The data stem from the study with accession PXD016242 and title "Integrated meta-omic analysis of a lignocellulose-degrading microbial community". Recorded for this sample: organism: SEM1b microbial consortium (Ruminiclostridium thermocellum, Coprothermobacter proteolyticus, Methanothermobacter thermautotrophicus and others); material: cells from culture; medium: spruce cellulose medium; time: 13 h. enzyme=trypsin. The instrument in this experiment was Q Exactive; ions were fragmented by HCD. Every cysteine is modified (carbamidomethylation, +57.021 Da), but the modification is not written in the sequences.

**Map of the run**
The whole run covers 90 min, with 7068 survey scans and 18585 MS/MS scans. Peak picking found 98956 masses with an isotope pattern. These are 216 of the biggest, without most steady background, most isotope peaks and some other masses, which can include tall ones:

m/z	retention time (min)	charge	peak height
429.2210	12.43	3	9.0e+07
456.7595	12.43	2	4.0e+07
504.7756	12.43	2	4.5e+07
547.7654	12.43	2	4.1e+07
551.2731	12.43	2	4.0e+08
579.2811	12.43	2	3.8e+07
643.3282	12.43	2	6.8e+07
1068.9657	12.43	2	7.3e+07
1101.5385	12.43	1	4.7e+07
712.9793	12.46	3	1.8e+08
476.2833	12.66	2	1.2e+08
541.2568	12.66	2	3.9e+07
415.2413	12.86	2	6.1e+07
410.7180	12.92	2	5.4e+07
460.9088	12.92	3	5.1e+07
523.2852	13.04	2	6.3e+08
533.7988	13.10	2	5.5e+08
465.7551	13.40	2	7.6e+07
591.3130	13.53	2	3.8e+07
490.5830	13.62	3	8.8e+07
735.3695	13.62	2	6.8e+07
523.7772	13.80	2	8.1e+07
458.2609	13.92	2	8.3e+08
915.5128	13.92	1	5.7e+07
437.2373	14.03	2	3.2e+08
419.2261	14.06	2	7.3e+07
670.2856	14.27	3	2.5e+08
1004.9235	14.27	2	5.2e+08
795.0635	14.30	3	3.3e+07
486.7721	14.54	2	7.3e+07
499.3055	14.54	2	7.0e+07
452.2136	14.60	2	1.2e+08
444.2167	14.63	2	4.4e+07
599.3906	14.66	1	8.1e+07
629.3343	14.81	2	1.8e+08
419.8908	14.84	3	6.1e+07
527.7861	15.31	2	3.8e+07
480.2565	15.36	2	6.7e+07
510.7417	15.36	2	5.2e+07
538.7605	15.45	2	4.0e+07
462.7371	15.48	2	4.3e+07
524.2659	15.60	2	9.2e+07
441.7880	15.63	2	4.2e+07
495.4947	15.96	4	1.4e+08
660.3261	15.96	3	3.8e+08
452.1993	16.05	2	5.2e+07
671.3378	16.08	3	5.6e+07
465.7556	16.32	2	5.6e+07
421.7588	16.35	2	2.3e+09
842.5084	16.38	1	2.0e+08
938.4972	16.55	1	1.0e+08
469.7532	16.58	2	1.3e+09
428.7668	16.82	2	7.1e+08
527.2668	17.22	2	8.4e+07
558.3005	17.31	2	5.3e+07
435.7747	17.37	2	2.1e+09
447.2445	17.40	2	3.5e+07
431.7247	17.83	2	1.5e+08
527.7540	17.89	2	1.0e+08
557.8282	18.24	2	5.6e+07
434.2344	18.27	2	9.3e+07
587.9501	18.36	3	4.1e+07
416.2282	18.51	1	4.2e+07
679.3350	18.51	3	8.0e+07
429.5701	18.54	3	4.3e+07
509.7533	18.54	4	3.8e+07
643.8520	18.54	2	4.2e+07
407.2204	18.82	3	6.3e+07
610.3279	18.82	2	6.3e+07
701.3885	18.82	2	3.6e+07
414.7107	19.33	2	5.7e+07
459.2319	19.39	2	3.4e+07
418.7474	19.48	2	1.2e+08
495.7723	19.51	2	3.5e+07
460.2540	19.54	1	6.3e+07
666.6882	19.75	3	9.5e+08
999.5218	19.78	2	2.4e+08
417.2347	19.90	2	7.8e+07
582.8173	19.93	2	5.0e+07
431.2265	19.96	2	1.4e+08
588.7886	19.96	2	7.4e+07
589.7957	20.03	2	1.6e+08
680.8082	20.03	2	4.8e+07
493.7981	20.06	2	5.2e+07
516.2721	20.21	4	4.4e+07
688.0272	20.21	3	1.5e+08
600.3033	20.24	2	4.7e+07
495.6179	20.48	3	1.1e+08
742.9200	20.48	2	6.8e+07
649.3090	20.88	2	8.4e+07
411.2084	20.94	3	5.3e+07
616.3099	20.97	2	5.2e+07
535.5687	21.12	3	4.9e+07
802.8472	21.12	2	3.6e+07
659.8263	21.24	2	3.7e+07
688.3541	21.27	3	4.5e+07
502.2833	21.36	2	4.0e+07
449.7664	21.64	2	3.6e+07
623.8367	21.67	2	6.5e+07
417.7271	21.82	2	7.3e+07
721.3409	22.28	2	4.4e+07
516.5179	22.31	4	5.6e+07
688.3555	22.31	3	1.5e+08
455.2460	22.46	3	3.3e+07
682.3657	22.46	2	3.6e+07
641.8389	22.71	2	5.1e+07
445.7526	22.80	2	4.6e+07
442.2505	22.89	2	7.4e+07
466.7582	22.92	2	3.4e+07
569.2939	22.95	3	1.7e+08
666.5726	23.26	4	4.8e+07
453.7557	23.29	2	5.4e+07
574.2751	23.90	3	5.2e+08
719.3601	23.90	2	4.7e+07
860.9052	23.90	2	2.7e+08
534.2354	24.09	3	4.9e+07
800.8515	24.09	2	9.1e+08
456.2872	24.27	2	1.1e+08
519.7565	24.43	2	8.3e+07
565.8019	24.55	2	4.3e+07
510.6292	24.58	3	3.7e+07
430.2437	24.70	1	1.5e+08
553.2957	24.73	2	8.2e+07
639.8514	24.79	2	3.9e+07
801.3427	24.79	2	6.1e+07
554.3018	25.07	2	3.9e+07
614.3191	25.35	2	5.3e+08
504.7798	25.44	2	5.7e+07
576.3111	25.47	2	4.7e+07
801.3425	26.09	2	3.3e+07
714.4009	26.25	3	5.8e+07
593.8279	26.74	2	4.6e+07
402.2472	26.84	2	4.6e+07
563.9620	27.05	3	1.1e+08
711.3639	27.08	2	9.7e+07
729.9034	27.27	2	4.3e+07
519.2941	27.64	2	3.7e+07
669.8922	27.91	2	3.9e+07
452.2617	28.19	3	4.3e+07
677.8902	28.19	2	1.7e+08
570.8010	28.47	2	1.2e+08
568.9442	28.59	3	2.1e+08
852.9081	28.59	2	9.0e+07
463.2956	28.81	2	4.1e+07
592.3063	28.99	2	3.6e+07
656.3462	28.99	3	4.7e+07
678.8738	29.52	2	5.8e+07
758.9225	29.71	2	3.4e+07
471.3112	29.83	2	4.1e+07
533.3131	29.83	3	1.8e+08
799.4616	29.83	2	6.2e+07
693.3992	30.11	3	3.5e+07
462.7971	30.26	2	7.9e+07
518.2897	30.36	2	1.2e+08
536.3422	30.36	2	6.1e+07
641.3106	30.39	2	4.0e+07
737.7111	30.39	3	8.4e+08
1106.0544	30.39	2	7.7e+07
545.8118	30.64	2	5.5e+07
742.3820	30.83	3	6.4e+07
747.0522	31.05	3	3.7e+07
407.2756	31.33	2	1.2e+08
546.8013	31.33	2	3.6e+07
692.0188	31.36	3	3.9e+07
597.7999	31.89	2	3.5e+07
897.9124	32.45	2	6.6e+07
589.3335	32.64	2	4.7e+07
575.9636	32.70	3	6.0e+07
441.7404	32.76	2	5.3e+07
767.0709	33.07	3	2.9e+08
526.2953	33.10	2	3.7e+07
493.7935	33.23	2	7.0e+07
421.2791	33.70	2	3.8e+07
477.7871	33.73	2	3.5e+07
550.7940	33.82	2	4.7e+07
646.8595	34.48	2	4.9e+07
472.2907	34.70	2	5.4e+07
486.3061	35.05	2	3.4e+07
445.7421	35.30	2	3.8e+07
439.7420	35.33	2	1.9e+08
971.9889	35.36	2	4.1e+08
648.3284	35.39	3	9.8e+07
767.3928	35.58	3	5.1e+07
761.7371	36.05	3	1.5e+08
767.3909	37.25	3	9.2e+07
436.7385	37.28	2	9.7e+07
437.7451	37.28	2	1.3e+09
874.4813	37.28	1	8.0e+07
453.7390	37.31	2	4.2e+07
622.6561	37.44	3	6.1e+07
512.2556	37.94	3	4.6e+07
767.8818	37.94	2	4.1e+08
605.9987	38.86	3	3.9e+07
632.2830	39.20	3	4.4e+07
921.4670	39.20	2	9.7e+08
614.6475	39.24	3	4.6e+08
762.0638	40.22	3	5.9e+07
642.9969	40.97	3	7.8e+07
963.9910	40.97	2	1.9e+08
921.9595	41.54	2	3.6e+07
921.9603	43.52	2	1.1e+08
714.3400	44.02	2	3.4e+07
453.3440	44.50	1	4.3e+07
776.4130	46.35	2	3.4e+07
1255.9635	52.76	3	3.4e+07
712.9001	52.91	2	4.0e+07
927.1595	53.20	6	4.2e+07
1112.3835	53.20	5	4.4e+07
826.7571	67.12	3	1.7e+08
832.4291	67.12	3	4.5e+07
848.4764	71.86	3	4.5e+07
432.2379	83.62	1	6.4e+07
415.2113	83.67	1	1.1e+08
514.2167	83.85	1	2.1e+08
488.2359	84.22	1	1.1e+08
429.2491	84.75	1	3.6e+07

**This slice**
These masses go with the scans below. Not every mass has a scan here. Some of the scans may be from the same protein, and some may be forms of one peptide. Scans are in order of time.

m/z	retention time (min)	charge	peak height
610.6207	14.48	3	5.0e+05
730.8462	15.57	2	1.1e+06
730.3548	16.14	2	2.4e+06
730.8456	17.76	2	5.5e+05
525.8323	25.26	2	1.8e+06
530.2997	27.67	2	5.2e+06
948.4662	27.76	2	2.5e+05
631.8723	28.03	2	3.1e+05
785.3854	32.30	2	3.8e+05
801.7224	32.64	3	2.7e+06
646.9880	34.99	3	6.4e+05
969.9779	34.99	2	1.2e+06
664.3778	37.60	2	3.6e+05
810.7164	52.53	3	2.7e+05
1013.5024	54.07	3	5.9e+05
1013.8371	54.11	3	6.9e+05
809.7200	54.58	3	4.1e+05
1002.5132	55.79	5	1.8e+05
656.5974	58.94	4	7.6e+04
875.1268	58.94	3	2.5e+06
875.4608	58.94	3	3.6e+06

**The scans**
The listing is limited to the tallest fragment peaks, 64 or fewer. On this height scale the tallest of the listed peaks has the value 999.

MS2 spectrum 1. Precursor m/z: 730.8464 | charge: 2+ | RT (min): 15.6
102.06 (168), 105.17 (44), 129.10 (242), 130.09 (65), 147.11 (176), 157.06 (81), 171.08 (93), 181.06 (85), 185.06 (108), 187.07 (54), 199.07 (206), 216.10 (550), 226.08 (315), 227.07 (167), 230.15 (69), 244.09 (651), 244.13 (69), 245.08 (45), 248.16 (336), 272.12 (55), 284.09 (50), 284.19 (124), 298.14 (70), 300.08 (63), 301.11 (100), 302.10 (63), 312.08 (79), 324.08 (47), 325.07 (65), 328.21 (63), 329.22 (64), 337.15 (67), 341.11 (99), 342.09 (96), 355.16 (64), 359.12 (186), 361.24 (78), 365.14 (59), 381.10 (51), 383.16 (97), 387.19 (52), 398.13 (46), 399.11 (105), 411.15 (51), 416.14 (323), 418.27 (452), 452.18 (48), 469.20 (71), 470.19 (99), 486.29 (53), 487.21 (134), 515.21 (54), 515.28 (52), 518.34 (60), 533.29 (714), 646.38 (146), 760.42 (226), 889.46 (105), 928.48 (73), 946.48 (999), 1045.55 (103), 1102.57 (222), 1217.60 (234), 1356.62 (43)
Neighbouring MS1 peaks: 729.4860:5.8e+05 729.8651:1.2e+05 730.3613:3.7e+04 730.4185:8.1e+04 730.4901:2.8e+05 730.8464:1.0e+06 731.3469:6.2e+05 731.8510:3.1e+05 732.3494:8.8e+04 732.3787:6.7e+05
Likeliest peptide: NEDGVGENIN[Deamidated]GITK
Conf.: 0.99
Ions assigned: [(102.06, "imm. E"), (129.10, "y1-H2O"), (130.09, "y1-NH3"), (147.11, "y1"), (187.07, "int GE"), (216.10, "a2"), (226.08, "b2-H2O"), (227.07, "b2-NH3"), (230.15, "y2-H2O"), (244.09, "b2"), (245.08, "int ED"), (248.16, "y2"), (272.12, "int DGV"), (284.09, "int EDG-H2O"), (301.11, "int GEN"), (302.10, "int EDG"), (341.11, "b3-H2O"), (342.09, "b3-NH3"), (359.12, "b3"), (361.24, "y3"), (387.19, "int N[Deamidated]GIT"), (398.13, "b4-H2O"), (399.11, "b4-NH3"), (416.14, "b4"), (418.27, "y4"), (487.21, "a5"), (515.21, "b5"), (515.28, "y5-H2O"), (533.29, "y5"), (646.38, "y6"), (760.42, "y7"), (889.46, "y8"), (928.48, "y9-H2O"), (946.48, "y9"), (1045.55, "y10"), (1102.57, "y11"), (1217.60, "y12")]

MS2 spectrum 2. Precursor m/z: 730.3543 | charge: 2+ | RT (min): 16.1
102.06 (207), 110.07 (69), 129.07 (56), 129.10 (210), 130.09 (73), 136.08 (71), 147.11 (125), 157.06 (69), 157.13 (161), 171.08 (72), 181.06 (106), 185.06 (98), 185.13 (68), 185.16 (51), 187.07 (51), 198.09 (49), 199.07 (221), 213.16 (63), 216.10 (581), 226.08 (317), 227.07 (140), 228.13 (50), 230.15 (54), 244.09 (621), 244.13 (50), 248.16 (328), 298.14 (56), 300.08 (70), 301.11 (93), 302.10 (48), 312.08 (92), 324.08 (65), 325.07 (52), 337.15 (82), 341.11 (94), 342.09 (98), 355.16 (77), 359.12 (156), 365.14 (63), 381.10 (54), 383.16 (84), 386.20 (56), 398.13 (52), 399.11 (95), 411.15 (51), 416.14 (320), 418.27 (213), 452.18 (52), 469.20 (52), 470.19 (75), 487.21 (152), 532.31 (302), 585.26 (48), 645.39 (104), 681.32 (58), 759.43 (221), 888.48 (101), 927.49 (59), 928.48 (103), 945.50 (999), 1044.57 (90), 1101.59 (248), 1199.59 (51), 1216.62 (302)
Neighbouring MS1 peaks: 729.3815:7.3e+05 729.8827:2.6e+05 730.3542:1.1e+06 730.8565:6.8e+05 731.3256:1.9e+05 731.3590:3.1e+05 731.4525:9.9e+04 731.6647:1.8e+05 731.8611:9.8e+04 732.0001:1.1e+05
Against scan 1, this peptide measures about 0.98 Da lighter. The peaks in common include that scan's b2, b3, b4, y1, y2 and y4. Shifted by that mass: scan 1's y5 to 532.31, y6 to 645.39, y7 to 759.43, y8 to 888.48, y9 to 945.50.
Likeliest peptide: NEDGVGENINGITK
Conf.: 0.99
Ions assigned: [(102.06, "imm. E"), (129.10, "y1-H2O"), (130.09, "y1-NH3"), (147.11, "y1"), (187.07, "int GE"), (216.10, "a2"), (226.08, "b2-H2O"), (227.07, "b2-NH3"), (228.13, "int NI"), (230.15, "y2-H2O"), (244.09, "b2"), (248.16, "y2"), (301.11, "int GEN"), (302.10, "int EDG"), (341.11, "b3-H2O"), (342.09, "b3-NH3"), (359.12, "b3"), (386.20, "int NGIT"), (398.13, "b4-H2O"), (399.11, "b4-NH3"), (416.14, "b4"), (418.27, "y4"), (532.31, "y5"), (645.39, "y6"), (759.43, "y7"), (888.48, "y8"), (927.49, "y9-H2O"), (928.48, "y9-NH3"), (945.50, "y9"), (1044.57, "y10"), (1101.59, "y11"), (1199.59, "y12-NH3"), (1216.62, "y12")]

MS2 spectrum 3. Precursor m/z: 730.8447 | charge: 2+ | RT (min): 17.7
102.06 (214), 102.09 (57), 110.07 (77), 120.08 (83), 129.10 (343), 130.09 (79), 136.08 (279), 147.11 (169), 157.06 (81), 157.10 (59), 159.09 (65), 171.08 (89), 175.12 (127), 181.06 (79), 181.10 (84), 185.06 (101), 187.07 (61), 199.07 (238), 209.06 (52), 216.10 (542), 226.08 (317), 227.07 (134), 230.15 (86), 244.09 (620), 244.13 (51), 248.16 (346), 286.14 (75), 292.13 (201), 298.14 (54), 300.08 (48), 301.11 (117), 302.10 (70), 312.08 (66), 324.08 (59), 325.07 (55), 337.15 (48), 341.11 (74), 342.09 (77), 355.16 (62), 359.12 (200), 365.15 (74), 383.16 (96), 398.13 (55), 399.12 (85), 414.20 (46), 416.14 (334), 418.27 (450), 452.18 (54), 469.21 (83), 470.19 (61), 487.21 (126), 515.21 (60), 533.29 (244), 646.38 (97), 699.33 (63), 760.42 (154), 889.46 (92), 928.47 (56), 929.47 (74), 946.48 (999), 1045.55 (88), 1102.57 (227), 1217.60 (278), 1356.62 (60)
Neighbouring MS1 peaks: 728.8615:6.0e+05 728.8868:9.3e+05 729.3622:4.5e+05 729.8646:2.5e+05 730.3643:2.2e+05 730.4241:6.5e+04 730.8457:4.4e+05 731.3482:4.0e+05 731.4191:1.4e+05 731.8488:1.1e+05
Same precursor as scan 1, but 2 min later. Shared peaks include that scan's y5, y6, y7, y8, y9, y10, y11 and y12.
Likeliest peptide: NEDGVGENIN[Deamidated]GITK
Conf.: 0.99
Ions assigned: [(102.06, "imm. E"), (129.10, "y1-H2O"), (130.09, "y1-NH3"), (147.11, "y1"), (157.10, "int GV"), (187.07, "int GE"), (216.10, "a2"), (226.08, "b2-H2O"), (227.07, "b2-NH3"), (230.15, "y2-H2O"), (244.09, "b2"), (248.16, "y2"), (286.14, "int VGE"), (301.11, "int GEN"), (302.10, "int EDG"), (341.11, "b3-H2O"), (342.09, "b3-NH3"), (359.12, "b3"), (398.13, "b4-H2O"), (399.12, "b4-NH3"), (414.20, "int GENI"), (416.14, "b4"), (418.27, "y4"), (487.21, "a5"), (515.21, "b5"), (533.29, "y5"), (646.38, "y6"), (760.42, "y7"), (889.46, "y8"), (928.47, "y9-H2O"), (946.48, "y9"), (1045.55, "y10"), (1102.57, "y11"), (1217.60, "y12")]

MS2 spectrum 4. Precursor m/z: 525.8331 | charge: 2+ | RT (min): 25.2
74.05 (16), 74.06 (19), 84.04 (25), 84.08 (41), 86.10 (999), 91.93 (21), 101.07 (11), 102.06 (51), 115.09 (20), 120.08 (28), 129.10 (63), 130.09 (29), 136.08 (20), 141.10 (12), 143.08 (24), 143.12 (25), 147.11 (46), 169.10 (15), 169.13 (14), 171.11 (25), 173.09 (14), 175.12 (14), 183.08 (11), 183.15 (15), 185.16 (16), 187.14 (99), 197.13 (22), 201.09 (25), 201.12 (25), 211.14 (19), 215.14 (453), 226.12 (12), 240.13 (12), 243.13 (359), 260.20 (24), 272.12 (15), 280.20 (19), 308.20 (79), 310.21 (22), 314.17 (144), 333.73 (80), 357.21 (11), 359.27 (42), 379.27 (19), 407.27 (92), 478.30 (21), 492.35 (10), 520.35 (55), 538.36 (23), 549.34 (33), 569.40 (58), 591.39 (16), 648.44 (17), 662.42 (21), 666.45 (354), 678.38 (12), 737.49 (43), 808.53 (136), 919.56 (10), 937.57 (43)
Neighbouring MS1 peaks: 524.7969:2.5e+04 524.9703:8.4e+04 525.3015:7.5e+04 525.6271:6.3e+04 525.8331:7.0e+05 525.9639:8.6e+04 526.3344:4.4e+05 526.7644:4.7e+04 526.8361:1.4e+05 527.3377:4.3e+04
Likeliest peptide: IEAAPPIVLK
Conf.: 0.99
Ions assigned: [(84.04, "imm. E-H2O"), (84.08, "imm. K-NH3"), (86.10, "imm. L/I"), (102.06, "imm. E"), (115.09, "int AA-CO"), (129.10, "y1-H2O"), (130.09, "y1-NH3"), (141.10, "int AP-CO"), (143.08, "int AA"), (147.11, "y1"), (169.10, "int AP"), (173.09, "int EA-CO"), (183.08, "int EA-H2O"), (183.15, "int PI-CO"), (201.09, "int EA"), (211.14, "int PI"), (215.14, "a2"), (240.13, "int AAP"), (243.13, "b2"), (260.20, "y2"), (272.12, "int EAA"), (308.20, "int PPI"), (310.21, "int PIV"), (314.17, "b3"), (333.73, "y6^2+"), (359.27, "y3"), (407.27, "int PPIV"), (520.35, "int PPIVL"), (569.40, "y5"), (666.45, "y6"), (737.49, "y7"), (808.53, "y8"), (919.56, "y9-H2O"), (937.57, "y9")]

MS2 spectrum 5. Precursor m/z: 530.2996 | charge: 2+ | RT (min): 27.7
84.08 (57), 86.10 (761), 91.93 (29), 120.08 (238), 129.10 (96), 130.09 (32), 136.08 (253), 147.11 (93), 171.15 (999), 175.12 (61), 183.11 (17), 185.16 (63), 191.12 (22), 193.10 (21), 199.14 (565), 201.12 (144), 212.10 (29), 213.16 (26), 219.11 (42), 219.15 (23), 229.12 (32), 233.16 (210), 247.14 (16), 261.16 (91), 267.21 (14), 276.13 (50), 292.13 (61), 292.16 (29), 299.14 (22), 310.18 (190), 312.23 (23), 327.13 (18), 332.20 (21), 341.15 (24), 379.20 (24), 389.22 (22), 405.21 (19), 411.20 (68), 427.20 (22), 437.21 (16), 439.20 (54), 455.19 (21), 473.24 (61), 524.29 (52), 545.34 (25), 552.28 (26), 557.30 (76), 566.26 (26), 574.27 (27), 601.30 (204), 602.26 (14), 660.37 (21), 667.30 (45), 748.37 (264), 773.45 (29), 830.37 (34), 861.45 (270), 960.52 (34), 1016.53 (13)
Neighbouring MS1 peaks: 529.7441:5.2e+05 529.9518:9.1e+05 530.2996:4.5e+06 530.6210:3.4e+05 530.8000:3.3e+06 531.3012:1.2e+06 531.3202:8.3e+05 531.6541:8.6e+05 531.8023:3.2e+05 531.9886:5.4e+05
Likeliest peptide: VVIFAGYYK
Conf.: 0.99
Ions assigned: [(84.08, "imm. K-NH3"), (86.10, "imm. L/I"), (120.08, "imm. F"), (129.10, "y1-H2O"), (130.09, "y1-NH3"), (136.08, "imm. Y"), (147.11, "y1"), (171.15, "a2"), (185.16, "int VI-CO"), (191.12, "int FA-CO"), (199.14, "b2"), (213.16, "int VI"), (219.11, "int FA"), (233.16, "int IF-CO"), (261.16, "int IF"), (276.13, "int FAG"), (292.13, "int AGY"), (292.16, "y2-H2O"), (299.14, "int YY-CO"), (310.18, "y2"), (312.23, "b3"), (327.13, "int YY"), (332.20, "int IFA"), (389.22, "int IFAG"), (439.20, "int FAGY"), (455.19, "int AGYY"), (473.24, "y3"), (601.30, "y5"), (748.37, "y6"), (861.45, "y7"), (960.52, "y8")]

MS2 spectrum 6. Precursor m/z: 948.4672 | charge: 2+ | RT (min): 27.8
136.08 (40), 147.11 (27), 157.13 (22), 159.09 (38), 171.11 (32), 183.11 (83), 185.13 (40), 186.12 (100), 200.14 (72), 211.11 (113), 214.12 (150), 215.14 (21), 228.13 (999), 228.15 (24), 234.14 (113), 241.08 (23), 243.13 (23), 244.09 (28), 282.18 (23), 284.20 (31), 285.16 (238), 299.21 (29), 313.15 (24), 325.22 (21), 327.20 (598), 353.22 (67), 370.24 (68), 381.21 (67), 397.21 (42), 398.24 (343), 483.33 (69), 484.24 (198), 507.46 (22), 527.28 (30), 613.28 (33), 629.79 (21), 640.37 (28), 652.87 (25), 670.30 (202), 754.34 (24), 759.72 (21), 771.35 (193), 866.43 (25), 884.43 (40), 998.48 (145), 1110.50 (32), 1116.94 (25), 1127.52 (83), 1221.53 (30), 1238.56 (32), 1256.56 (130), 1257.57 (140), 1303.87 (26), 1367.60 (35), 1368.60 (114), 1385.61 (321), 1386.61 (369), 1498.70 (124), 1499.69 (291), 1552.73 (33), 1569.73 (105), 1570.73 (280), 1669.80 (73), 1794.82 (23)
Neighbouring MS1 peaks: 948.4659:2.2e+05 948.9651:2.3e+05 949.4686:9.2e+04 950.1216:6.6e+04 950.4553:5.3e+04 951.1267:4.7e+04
Likeliest peptide: INVAIEEENLTGESYSK
Conf.: 0.99
Ions assigned: [(136.08, "imm. Y"), (147.11, "y1"), (157.13, "int AI-CO"), (171.11, "int VA"), (185.13, "int AI"), (186.12, "int NV-CO"), (200.14, "a2"), (211.11, "b2-NH3"), (214.12, "int NV"), (215.14, "int LT"), (228.13, "b2"), (234.14, "y2"), (243.13, "int IE"), (244.09, "int EN"), (284.20, "int VAI"), (285.16, "int NVA"), (299.21, "a3"), (327.20, "b3"), (370.24, "a4"), (381.21, "b4-NH3"), (397.21, "y3"), (398.24, "b4"), (484.24, "y4"), (613.28, "y5"), (640.37, "b6"), (670.30, "y6"), (771.35, "y7"), (866.43, "y8-H2O"), (884.43, "y8"), (998.48, "y9"), (1110.50, "y10-NH3"), (1127.52, "y10"), (1238.56, "y11-H2O"), (1256.56, "y11"), (1257.57, "y11 isotope"), (1367.60, "y12-H2O"), (1385.61, "y12"), (1386.61, "y12 isotope"), (1498.70, "y13"), (1569.73, "y14")]

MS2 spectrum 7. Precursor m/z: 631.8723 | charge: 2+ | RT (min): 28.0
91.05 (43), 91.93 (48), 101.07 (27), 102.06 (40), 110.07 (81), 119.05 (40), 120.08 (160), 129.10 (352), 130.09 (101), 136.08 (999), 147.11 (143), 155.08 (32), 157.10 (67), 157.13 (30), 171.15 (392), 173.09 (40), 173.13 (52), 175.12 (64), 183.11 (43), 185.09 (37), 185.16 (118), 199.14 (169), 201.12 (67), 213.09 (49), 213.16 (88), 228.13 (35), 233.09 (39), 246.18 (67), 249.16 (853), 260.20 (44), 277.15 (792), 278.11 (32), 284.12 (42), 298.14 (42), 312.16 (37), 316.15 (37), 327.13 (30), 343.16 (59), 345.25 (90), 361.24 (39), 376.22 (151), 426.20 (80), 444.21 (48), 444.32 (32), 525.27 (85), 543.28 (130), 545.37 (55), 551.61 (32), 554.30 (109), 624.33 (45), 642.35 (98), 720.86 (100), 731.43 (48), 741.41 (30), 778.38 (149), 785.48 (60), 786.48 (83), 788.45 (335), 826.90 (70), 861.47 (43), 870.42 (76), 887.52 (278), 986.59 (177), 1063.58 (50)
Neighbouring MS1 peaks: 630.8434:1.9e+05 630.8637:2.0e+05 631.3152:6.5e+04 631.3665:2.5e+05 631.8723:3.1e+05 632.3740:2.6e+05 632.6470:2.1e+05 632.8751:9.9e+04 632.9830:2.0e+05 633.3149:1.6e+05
Likeliest peptide: YLVVGADTVVVK
Conf.: 0.99
Ions assigned: [(129.10, "y1-H2O"), (130.09, "y1-NH3"), (136.08, "imm. Y"), (147.11, "y1"), (157.10, "int VG"), (171.15, "int VV-CO"), (173.13, "int TV-CO"), (183.11, "int TV-H2O"), (185.16, "int LV-CO"), (199.14, "int VV"), (201.12, "int TV"), (213.16, "int LV"), (228.13, "int VGA"), (246.18, "y2"), (249.16, "a2"), (277.15, "b2"), (298.14, "int DTV-H2O"), (316.15, "int DTV"), (343.16, "int VGAD"), (345.25, "y3"), (376.22, "b3"), (444.32, "y4"), (545.37, "y5"), (731.43, "y7"), (788.45, "y8"), (887.52, "y9"), (986.59, "y10")]

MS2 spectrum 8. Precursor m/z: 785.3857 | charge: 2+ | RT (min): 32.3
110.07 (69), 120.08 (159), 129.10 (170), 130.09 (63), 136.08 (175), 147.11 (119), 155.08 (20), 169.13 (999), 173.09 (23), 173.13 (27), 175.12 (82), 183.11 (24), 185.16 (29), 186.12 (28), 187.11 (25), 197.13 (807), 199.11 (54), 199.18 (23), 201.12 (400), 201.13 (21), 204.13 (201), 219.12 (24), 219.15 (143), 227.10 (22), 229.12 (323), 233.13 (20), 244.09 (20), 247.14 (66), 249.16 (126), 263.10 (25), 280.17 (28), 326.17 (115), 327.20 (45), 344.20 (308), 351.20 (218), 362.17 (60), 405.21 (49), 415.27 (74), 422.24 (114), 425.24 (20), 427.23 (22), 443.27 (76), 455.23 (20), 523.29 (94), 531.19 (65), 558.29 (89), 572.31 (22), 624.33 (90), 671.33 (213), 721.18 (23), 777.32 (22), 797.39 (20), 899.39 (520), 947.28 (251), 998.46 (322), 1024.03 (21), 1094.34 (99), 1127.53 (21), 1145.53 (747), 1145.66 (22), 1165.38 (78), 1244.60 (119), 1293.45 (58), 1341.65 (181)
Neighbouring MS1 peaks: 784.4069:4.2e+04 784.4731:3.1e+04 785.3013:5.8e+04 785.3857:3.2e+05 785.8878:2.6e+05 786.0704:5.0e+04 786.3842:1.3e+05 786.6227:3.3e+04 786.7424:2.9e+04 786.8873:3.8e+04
Likeliest peptide: VEPVFVDCTTAFGK
Conf.: 0.99
Ions assigned: [(120.08, "imm. F"), (129.10, "y1-H2O"), (130.09, "y1-NH3"), (147.11, "y1"), (155.08, "int TA-H2O"), (169.13, "int PV-CO"), (173.09, "int TA"), (186.12, "y2-H2O"), (187.11, "y2-NH3"), (197.13, "int PV"), (199.11, "int EP-CO"), (201.12, "a2"), (204.13, "y2"), (219.15, "int VF-CO"), (227.10, "int EP"), (229.12, "b2"), (247.14, "int VF"), (326.17, "b3"), (344.20, "int PVF"), (351.20, "y3"), (362.17, "int FVD"), (405.21, "y4-NH3"), (422.24, "y4"), (425.24, "b4"), (443.27, "int PVFV"), (523.29, "y5"), (558.29, "int PVFVD"), (572.31, "b5"), (624.33, "y6"), (671.33, "y12^2+"), (899.39, "y8"), (998.46, "y9"), (1127.53, "y10-H2O"), (1145.53, "y10"), (1244.60, "y11"), (1341.65, "y12")]

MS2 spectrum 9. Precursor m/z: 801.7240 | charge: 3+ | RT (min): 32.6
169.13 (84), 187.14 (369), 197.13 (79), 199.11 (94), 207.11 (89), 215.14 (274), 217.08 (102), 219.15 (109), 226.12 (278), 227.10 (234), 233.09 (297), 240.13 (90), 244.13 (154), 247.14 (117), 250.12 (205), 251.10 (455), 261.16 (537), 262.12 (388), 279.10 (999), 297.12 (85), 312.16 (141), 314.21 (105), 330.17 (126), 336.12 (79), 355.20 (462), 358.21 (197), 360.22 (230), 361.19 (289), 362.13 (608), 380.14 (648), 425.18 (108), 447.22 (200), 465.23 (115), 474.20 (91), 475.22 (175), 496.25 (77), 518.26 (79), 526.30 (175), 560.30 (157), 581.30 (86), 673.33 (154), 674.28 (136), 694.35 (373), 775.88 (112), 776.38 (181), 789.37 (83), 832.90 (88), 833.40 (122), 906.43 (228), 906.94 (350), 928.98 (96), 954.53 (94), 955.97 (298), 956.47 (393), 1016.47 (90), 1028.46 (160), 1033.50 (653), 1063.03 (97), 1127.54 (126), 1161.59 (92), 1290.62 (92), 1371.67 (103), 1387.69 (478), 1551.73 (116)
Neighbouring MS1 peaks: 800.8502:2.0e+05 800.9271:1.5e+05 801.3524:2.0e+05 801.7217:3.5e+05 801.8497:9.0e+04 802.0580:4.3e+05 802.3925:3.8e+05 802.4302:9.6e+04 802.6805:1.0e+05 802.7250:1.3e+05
Likeliest peptide: YDTIVFNYPEKPFNDAEVNK
Conf.: 0.99
Ions assigned: [(187.14, "int TI-CO"), (197.13, "int TI-H2O"), (199.11, "int PE-CO"), (215.14, "int TI"), (217.08, "int DT"), (219.15, "int VF-CO"), (227.10, "int PE"), (244.13, "y2-NH3"), (247.14, "int VF"), (251.10, "a2"), (261.16, "y2"), (262.12, "int FN"), (279.10, "b2"), (312.16, "int DTI-H2O"), (314.21, "int TIV"), (330.17, "int DTI"), (355.20, "int PEK"), (360.22, "y3"), (361.19, "int VFN"), (362.13, "b3-H2O"), (380.14, "b3"), (425.18, "int FNY"), (474.20, "int PFND"), (475.22, "b4-H2O"), (518.26, "int YPEK"), (560.30, "y5"), (581.30, "y10^2+"), (674.28, "int PFNDAE"), (694.35, "y12^2+"), (775.88, "y13^2+"), (776.38, "y13^2+ isotope"), (789.37, "y7"), (832.90, "y14^2+"), (833.40, "y14^2+ isotope"), (906.43, "y15^2+"), (906.94, "y15^2+ isotope"), (955.97, "y16^2+"), (956.47, "y16^2+ isotope"), (1016.47, "b8"), (1033.50, "y9"), (1063.03, "y18^2+"), (1161.59, "y10"), (1290.62, "y11"), (1387.69, "y12")]

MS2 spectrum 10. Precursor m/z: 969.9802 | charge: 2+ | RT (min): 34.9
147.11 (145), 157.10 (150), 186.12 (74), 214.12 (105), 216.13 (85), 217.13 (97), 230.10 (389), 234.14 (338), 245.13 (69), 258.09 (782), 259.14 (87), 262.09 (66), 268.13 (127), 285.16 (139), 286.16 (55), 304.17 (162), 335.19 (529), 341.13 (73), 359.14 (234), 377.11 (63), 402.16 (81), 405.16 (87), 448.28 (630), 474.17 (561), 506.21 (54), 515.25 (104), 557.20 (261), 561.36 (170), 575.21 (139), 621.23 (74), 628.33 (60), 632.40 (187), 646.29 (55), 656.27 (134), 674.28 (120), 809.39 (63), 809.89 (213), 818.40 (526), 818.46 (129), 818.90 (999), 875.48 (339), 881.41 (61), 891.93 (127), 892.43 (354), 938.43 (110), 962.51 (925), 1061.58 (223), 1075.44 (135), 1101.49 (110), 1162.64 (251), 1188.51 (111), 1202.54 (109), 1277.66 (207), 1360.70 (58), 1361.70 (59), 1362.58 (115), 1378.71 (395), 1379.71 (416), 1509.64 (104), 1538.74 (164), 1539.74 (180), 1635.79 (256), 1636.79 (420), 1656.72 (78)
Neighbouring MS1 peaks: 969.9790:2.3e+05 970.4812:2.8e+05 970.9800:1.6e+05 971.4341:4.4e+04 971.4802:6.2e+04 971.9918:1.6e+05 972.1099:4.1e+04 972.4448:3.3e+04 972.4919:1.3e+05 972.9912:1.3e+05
Likeliest peptide: GVFPCTDTVSGGEAILTSK
Conf.: 0.99
Ions assigned: [(147.11, "y1"), (157.10, "b2"), (216.13, "y2-H2O"), (217.13, "int FP-CO"), (230.10, "int PC-CO"), (234.14, "y2"), (245.13, "int FP"), (258.09, "int PC"), (262.09, "int CT"), (286.16, "b3-H2O"), (304.17, "b3"), (335.19, "y3"), (341.13, "int PCT-H2O"), (359.14, "int PCT"), (377.11, "int CTD"), (405.16, "int FPC"), (448.28, "y4"), (474.17, "int PCTD"), (506.21, "int FPCT"), (561.36, "y5"), (575.21, "int PCTDT"), (632.40, "y6"), (674.28, "int PCTDTV"), (809.39, "y16-H2O^2+"), (818.40, "y16^2+"), (818.46, "y8"), (818.90, "y16^2+ isotope"), (875.48, "y9"), (891.93, "y17^2+"), (962.51, "y10"), (1061.58, "y11"), (1162.64, "y12"), (1277.66, "y13"), (1360.70, "y14-H2O"), (1361.70, "y14-H2O isotope"), (1378.71, "y14"), (1379.71, "y14 isotope"), (1538.74, "y15"), (1539.74, "y15 isotope"), (1635.79, "y16"), (1636.79, "y16 isotope")]

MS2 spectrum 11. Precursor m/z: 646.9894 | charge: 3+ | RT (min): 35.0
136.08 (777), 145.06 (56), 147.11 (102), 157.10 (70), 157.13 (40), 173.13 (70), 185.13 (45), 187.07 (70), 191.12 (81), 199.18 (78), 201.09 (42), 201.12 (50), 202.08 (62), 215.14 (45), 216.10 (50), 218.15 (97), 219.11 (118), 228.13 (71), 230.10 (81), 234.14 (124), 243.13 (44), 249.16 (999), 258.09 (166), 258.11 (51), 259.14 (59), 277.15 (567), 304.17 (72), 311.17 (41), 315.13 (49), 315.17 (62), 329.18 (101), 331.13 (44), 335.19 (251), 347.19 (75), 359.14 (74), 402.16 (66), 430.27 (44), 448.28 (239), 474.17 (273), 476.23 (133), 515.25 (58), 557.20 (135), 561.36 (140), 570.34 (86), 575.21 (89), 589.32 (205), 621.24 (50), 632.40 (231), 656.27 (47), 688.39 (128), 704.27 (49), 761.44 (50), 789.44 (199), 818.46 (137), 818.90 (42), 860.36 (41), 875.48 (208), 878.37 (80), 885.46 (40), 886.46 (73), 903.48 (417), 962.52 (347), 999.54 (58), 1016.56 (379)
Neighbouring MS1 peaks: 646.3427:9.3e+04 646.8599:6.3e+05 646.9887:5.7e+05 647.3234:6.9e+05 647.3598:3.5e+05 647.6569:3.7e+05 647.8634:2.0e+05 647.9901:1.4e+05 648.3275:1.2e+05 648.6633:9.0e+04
Same neutral mass as scan 10, at another charge and at about the same time. The peaks in common include that scan's y2, y3, y4, y5, y6, y8, y9 and y10.
Likeliest peptide: GVFPCTDTVSGGEAILTSK
Conf.: 0.99
Ions assigned: [(147.11, "y1"), (157.10, "b2"), (202.08, "int SGG"), (234.14, "y2"), (258.11, "int GEA"), (304.17, "b3"), (315.13, "int GGEA"), (331.13, "int SGGE"), (335.19, "y3"), (359.14, "int PCT"), (430.27, "y4-H2O"), (448.28, "y4"), (474.17, "int PCTD"), (561.36, "y5"), (575.21, "int PCTDT"), (632.40, "y6"), (761.44, "y7"), (818.46, "y8"), (860.36, "b8-H2O"), (875.48, "y9"), (878.37, "b8"), (962.52, "y10")]
Probable co-eluting peptide: YLINTVLEEAK (2+), giving y2 218.15, b2 277.15, y3 347.19, y4 476.23, y5 589.32, y6 688.39, y7 789.44, y8 903.48, y9 1016.56

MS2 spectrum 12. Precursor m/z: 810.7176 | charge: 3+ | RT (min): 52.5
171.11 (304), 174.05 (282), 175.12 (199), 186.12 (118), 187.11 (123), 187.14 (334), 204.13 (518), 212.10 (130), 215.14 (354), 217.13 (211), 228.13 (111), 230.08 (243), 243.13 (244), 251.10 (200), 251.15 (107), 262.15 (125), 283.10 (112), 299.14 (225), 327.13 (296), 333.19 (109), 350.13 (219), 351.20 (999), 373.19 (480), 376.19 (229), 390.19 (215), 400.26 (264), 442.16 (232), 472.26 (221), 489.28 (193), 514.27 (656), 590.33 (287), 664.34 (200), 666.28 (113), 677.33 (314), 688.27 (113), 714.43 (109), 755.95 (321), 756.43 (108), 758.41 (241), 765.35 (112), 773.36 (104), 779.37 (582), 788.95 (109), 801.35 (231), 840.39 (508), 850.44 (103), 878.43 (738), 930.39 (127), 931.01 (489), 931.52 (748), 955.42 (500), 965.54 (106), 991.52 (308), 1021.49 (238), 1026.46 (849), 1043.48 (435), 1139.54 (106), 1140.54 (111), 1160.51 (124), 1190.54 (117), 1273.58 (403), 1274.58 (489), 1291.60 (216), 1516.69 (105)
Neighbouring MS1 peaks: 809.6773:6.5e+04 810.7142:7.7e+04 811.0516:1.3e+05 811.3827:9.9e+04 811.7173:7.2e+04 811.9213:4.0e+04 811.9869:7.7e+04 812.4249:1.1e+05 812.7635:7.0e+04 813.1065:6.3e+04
Likeliest peptide: IGW[Trp->Kynurenin]DTSHLEFTIADYYYFGK
Conf.: 0.80
Ions assigned: [(171.11, "b2"), (186.12, "y2-H2O"), (187.11, "y2-NH3"), (204.13, "y2"), (333.19, "a3"), (350.13, "int ADY"), (351.20, "y3"), (442.16, "int DYY"), (514.27, "y4"), (677.33, "y5"), (773.36, "a7"), (801.35, "b7"), (840.39, "y6"), (955.42, "y7"), (1026.46, "y8"), (1043.48, "b9"), (1139.54, "y9"), (1140.54, "y9 isotope"), (1190.54, "b10"), (1273.58, "b11-H2O"), (1274.58, "b11-H2O isotope"), (1291.60, "b11"), (1516.69, "y12")]

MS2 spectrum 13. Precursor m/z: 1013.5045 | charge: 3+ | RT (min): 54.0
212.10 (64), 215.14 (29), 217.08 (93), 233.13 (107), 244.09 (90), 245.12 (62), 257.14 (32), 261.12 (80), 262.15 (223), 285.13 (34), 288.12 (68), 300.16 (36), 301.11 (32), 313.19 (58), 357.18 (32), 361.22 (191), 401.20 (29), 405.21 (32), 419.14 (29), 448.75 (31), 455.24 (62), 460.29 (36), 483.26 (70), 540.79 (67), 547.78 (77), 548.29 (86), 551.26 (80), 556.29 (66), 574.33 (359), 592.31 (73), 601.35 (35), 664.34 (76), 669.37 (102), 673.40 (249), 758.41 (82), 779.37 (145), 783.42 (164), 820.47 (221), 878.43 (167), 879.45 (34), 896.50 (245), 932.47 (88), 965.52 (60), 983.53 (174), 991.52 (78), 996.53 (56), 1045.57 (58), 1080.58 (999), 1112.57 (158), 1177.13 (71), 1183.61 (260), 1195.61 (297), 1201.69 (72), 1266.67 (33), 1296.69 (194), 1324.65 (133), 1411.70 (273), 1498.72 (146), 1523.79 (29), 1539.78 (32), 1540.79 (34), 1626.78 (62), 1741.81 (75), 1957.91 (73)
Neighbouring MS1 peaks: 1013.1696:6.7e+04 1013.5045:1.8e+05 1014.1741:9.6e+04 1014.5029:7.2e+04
Likeliest peptide: HFGLTLNLSEALDQSSEDPYFVNVVSR via the M+1 peak
Conf.: 0.99
Ions assigned: [(215.14, "int LT"), (217.08, "int SE"), (233.13, "int PY-CO"), (244.09, "int DQ"), (245.12, "y2-NH3"), (257.14, "a2"), (261.12, "int PY"), (262.15, "y2"), (285.13, "b2"), (288.12, "int SEA"), (300.16, "int ALD"), (313.19, "int VNV"), (357.18, "int LDQ"), (361.22, "y3"), (401.20, "int LSEA"), (419.14, "int SSED"), (448.75, "b8^2+"), (455.24, "b4"), (460.29, "y4"), (483.26, "b9-H2O^2+"), (540.79, "y9^2+"), (547.78, "b10-H2O^2+"), (548.29, "b10-H2O^2+ isotope"), (556.29, "b5"), (574.33, "y5"), (592.31, "b11^2+"), (669.37, "b6"), (673.40, "y6"), (783.42, "b7"), (820.47, "y7"), (896.50, "b8"), (965.52, "b9-H2O"), (983.53, "b9"), (1080.58, "y9"), (1112.57, "b10"), (1183.61, "b11"), (1195.61, "y10"), (1296.69, "b12"), (1324.65, "y11"), (1498.72, "y13"), (1539.78, "b14"), (1540.79, "b14 isotope"), (1626.78, "y14"), (1741.81, "y15"), (1957.91, "b18")]

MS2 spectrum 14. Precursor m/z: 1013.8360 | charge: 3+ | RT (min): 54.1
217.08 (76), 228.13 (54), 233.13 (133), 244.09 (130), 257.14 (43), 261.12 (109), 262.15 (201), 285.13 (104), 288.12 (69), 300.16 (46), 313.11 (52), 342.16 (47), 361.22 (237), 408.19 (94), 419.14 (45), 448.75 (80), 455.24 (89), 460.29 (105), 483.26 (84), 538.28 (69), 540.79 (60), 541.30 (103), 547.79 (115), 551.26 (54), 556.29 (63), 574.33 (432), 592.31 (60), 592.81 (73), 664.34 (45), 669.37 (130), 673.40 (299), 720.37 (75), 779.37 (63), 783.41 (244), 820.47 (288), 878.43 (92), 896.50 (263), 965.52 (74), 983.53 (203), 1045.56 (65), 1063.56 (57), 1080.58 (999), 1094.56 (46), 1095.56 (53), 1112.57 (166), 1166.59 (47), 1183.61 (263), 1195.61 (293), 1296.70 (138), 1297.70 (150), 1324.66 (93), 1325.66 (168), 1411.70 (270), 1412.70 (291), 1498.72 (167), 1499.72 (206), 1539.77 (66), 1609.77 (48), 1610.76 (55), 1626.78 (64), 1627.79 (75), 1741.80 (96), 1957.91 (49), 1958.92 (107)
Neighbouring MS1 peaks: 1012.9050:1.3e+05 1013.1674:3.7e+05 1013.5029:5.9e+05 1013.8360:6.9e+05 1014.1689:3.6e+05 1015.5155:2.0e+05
Likeliest peptide: HFGLTLNLSEALDQSSEDPYFVNVVSR via the M+2 peak
Conf.: 0.99
Ions assigned: [(217.08, "int SE"), (228.13, "int LN"), (233.13, "int PY-CO"), (244.09, "int DQ"), (257.14, "a2"), (261.12, "int PY"), (262.15, "y2"), (285.13, "b2"), (288.12, "int SEA"), (300.16, "int ALD"), (342.16, "b3"), (361.22, "y3"), (408.19, "int PYF"), (419.14, "int SSED"), (448.75, "b8^2+"), (455.24, "b4"), (460.29, "y4"), (483.26, "b9-H2O^2+"), (538.28, "b5-H2O"), (540.79, "y9^2+"), (541.30, "y9^2+ isotope"), (547.79, "b10-H2O^2+"), (556.29, "b5"), (574.33, "y5"), (592.31, "b11^2+"), (592.81, "b11^2+ isotope"), (669.37, "b6"), (673.40, "y6"), (720.37, "int PYFVNV"), (783.41, "b7"), (820.47, "y7"), (896.50, "b8"), (965.52, "b9-H2O"), (983.53, "b9"), (1063.56, "y9-NH3"), (1080.58, "y9"), (1094.56, "b10-H2O"), (1095.56, "b10-H2O isotope"), (1112.57, "b10"), (1166.59, "b11-NH3"), (1183.61, "b11"), (1195.61, "y10"), (1296.70, "b12"), (1297.70, "b12 isotope"), (1324.66, "y11"), (1325.66, "y11 isotope"), (1498.72, "y13"), (1499.72, "y13 isotope"), (1539.77, "b14"), (1741.80, "y15"), (1957.91, "b18"), (1958.92, "b18 isotope")]

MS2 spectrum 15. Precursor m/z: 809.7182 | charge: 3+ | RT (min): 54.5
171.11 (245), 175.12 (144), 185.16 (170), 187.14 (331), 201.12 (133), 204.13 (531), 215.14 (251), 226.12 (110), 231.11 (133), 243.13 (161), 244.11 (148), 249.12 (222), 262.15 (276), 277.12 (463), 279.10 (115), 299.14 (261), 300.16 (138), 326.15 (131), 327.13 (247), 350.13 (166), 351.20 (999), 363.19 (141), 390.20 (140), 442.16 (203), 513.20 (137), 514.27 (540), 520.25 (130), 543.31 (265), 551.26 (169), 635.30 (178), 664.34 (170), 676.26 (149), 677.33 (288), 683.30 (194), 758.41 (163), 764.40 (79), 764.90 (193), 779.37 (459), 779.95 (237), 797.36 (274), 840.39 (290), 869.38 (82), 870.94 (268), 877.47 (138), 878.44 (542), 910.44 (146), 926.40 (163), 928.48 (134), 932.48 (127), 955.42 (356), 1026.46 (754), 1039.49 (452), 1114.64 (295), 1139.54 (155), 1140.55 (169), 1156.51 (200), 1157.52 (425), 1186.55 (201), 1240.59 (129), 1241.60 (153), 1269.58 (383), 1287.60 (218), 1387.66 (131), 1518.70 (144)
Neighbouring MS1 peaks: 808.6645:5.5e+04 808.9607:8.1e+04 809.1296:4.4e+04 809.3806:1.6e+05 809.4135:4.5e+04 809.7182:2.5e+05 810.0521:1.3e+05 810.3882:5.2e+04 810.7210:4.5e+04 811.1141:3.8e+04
Likeliest peptide: IGWDTSHLEFTIADYYYFGK via the M+1 peak
Conf.: 0.99
Ions assigned: [(171.11, "b2"), (187.14, "int TI-CO"), (204.13, "y2"), (215.14, "int TI"), (243.13, "int LE"), (244.11, "int GW"), (249.12, "y4-NH3^2+"), (277.12, "int EF"), (279.10, "int DY"), (299.14, "int YY-CO"), (300.16, "int IAD"), (326.15, "int TSH"), (327.13, "int YY"), (350.13, "int ADY"), (351.20, "y3"), (390.20, "int LEF"), (442.16, "int DYY"), (513.20, "int ADYY"), (514.27, "y4"), (520.25, "b9^2+"), (635.30, "b11-H2O^2+"), (677.33, "y5"), (797.36, "b7"), (840.39, "y6"), (910.44, "b8"), (955.42, "y7"), (1026.46, "y8"), (1039.49, "b9"), (1139.54, "y9"), (1140.55, "y9 isotope"), (1186.55, "b10"), (1240.59, "y10"), (1241.60, "y10 isotope"), (1269.58, "b11-H2O"), (1287.60, "b11"), (1387.66, "y11")]

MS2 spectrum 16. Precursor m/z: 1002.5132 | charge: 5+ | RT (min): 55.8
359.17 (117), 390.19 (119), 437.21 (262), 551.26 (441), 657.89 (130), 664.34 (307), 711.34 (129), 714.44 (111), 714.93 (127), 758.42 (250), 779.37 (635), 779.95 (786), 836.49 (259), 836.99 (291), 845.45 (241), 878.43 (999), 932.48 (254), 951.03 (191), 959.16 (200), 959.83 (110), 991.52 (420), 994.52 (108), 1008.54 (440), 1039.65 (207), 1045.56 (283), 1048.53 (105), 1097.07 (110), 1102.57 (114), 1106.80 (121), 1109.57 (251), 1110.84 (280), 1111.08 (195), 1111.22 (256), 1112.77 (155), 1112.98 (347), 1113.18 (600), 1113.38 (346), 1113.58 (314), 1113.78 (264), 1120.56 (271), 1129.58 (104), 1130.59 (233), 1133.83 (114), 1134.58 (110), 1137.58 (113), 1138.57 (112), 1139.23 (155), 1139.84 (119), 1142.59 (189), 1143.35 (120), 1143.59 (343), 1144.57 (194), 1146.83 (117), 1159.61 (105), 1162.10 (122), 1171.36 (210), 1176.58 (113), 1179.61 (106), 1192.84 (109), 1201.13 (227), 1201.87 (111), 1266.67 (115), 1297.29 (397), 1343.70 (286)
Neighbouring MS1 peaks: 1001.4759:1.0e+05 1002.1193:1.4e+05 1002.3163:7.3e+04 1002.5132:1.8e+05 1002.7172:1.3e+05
Likeliest peptide: no reliable match

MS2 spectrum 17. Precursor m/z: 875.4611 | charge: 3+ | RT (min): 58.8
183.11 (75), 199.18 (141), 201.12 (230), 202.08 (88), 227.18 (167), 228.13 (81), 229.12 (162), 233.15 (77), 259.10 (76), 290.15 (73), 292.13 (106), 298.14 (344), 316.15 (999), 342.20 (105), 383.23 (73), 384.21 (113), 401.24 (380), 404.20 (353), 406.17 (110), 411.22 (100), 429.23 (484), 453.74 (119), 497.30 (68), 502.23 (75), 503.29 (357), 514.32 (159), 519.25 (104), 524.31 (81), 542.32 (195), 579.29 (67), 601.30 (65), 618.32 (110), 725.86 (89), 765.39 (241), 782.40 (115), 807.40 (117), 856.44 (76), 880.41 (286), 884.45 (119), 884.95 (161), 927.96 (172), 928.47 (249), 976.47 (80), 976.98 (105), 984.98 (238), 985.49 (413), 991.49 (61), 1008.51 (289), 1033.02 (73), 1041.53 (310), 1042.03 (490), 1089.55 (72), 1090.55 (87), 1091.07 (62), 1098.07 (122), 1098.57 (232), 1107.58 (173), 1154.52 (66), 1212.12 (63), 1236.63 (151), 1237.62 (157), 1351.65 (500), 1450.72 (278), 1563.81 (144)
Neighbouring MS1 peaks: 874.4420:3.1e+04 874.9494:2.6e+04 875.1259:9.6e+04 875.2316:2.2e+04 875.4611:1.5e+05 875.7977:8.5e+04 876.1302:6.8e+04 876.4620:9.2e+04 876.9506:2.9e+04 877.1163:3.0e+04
Likeliest peptide: LSDLLLNSGFLVDEVKDFDTLNR via the M+1 peak
Conf.: 0.99
Ions assigned: [(183.11, "b2-H2O"), (199.18, "int LL-CO"), (201.12, "b2"), (202.08, "int NS"), (227.18, "int LL"), (228.13, "int LN"), (229.12, "int DL"), (259.10, "int NSG"), (292.13, "int SGF"), (298.14, "b3-H2O"), (316.15, "b3"), (342.20, "int DLL"), (401.24, "a4"), (406.17, "int NSGF"), (411.22, "b4-H2O"), (429.23, "b4"), (503.29, "y4"), (514.32, "a5"), (524.31, "b5-H2O"), (542.32, "b5"), (601.30, "y5-NH3"), (618.32, "y5"), (725.86, "y12^2+"), (765.39, "y6"), (782.40, "y13^2+"), (880.41, "y7"), (884.45, "y15^2+"), (884.95, "y15^2+ isotope"), (927.96, "y16^2+"), (928.47, "y16^2+ isotope"), (976.47, "y17-NH3^2+"), (976.98, "y17-NH3^2+ isotope"), (984.98, "y17^2+"), (985.49, "y17^2+ isotope"), (1008.51, "y8"), (1033.02, "y18-NH3^2+"), (1041.53, "y18^2+"), (1042.03, "y18^2+ isotope"), (1090.55, "y9-NH3"), (1098.07, "y19^2+"), (1098.57, "y19^2+ isotope"), (1107.58, "y9"), (1212.12, "y21^2+"), (1236.63, "y10"), (1237.62, "y10 isotope"), (1351.65, "y11"), (1450.72, "y12"), (1563.81, "y13")]

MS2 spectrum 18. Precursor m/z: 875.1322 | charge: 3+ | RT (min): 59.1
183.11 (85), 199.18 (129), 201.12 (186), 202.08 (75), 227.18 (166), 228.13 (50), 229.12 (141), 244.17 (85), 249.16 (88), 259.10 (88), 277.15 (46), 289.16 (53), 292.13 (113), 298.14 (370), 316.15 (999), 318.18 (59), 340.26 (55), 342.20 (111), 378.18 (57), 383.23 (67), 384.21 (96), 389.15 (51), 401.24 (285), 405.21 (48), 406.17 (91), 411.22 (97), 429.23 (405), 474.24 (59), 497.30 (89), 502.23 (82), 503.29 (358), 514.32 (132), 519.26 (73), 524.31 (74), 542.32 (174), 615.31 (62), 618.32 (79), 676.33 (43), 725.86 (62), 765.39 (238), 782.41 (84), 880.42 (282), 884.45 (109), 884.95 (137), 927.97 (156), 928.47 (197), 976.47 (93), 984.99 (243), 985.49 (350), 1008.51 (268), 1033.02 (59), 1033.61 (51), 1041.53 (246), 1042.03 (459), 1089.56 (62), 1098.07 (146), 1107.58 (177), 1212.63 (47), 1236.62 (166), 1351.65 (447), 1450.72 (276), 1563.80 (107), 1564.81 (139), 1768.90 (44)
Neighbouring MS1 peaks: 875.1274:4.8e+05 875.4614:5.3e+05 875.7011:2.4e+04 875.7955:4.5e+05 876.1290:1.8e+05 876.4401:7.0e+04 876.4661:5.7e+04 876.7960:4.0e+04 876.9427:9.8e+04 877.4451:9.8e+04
Likeliest peptide: LSDLLLNSGFLVDEVKDFDTLNR
Conf.: 0.90
Ions assigned: [(183.11, "b2-H2O"), (199.18, "int LL-CO"), (201.12, "b2"), (202.08, "int NS"), (227.18, "int LL"), (228.13, "int LN"), (229.12, "int DL"), (259.10, "int NSG"), (289.16, "y2"), (292.13, "int SGF"), (298.14, "b3-H2O"), (316.15, "b3"), (318.18, "int GFL"), (340.26, "int LLL"), (342.20, "int DLL"), (401.24, "a4"), (405.21, "int SGFL"), (406.17, "int NSGF"), (411.22, "b4-H2O"), (429.23, "b4"), (503.29, "y4"), (514.32, "a5"), (524.31, "b5-H2O"), (542.32, "b5"), (618.32, "y5"), (676.33, "y11^2+"), (725.86, "y12^2+"), (765.39, "y6"), (782.41, "y13^2+"), (880.42, "y7"), (884.45, "y15^2+"), (884.95, "y15^2+ isotope"), (927.97, "y16^2+"), (928.47, "y16^2+ isotope"), (976.47, "y17-NH3^2+"), (984.99, "y17^2+"), (985.49, "y17^2+ isotope"), (1008.51, "y8"), (1033.02, "y18-NH3^2+"), (1041.53, "y18^2+"), (1042.03, "y18^2+ isotope"), (1089.56, "y9-H2O"), (1098.07, "y19^2+"), (1107.58, "y9"), (1236.62, "y10"), (1351.65, "y11"), (1450.72, "y12"), (1563.80, "y13"), (1564.81, "y13 isotope")]

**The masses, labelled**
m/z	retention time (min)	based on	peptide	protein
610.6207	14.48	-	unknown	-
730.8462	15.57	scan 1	NEDGVGENIN[Deamidated]GITK	Uncharacterized protein (B5Y8K1)
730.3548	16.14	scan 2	NEDGVGENINGITK	Uncharacterized protein (B5Y8K1)
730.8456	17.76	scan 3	NEDGVGENIN[Deamidated]GITK	Uncharacterized protein (B5Y8K1)
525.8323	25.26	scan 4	IEAAPPIVLK	Chemotaxis phosphatase CheX-like domain-containing protein (A3DI29)
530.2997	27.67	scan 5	VVIFAGYYK	Uncharacterized protein (B5Y8K1)
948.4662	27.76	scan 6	INVAIEEENLTGESYSK	Chemotaxis phosphatase CheX-like domain-containing protein (A3DI29)
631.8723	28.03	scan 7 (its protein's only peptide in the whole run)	YLVVGADTVVVK	Cthe_0087 (rests on one peptide)
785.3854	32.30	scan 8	VEPVFVDCTTAFGK	Chemotaxis phosphatase CheX-like domain-containing protein (A3DI29)
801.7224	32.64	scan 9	YDTIVFNYPEKPFNDAEVNK	Uncharacterized protein (B5Y8K1)
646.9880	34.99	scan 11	GVFPCTDTVSGGEAILTSK	Uncharacterized protein (B5Y8K1)
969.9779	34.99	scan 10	GVFPCTDTVSGGEAILTSK	Uncharacterized protein (B5Y8K1)
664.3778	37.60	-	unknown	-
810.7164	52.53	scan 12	IGW[Trp->Kynurenin]DTSHLEFTIADYYYFGK (uncertain)	Uncharacterized protein (B5Y8K1), if the peptide is right
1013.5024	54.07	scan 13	HFGLTLNLSEALDQSSEDPYFVNVVSR via the M+1 peak	Uncharacterized protein (B5Y8K1)
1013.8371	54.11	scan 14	HFGLTLNLSEALDQSSEDPYFVNVVSR via the M+2 peak	Uncharacterized protein (B5Y8K1)
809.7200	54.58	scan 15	IGWDTSHLEFTIADYYYFGK via the M+1 peak	Uncharacterized protein (B5Y8K1)
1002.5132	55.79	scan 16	unknown	-
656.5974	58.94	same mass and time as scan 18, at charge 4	LSDLLLNSGFLVDEVKDFDTLNR	Uncharacterized protein (B5Y8K1)
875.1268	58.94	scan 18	LSDLLLNSGFLVDEVKDFDTLNR	Uncharacterized protein (B5Y8K1)
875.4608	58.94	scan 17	LSDLLLNSGFLVDEVKDFDTLNR via the M+1 peak	Uncharacterized protein (B5Y8K1)

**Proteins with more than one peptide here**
- Scans 1, 2, 3, 5, 9, 10, 11, 13, 14, 15, 17 and 18: 7 peptides of Uncharacterized protein (COPRO5265_0750, B5Y8K1, Coprothermobacter proteolyticus). These scans cover residues 3-65, 75-124 and 129-147 of its 194 residues. Scan 12 may belong here too.
- Scans 4, 6 and 8: 3 peptides of Chemotaxis phosphatase CheX-like domain-containing protein (Cthe_2406, A3DI29, Acetivibrio thermocellus). These scans cover residues 113-122, 133-146 and 149-165 of its 170 residues.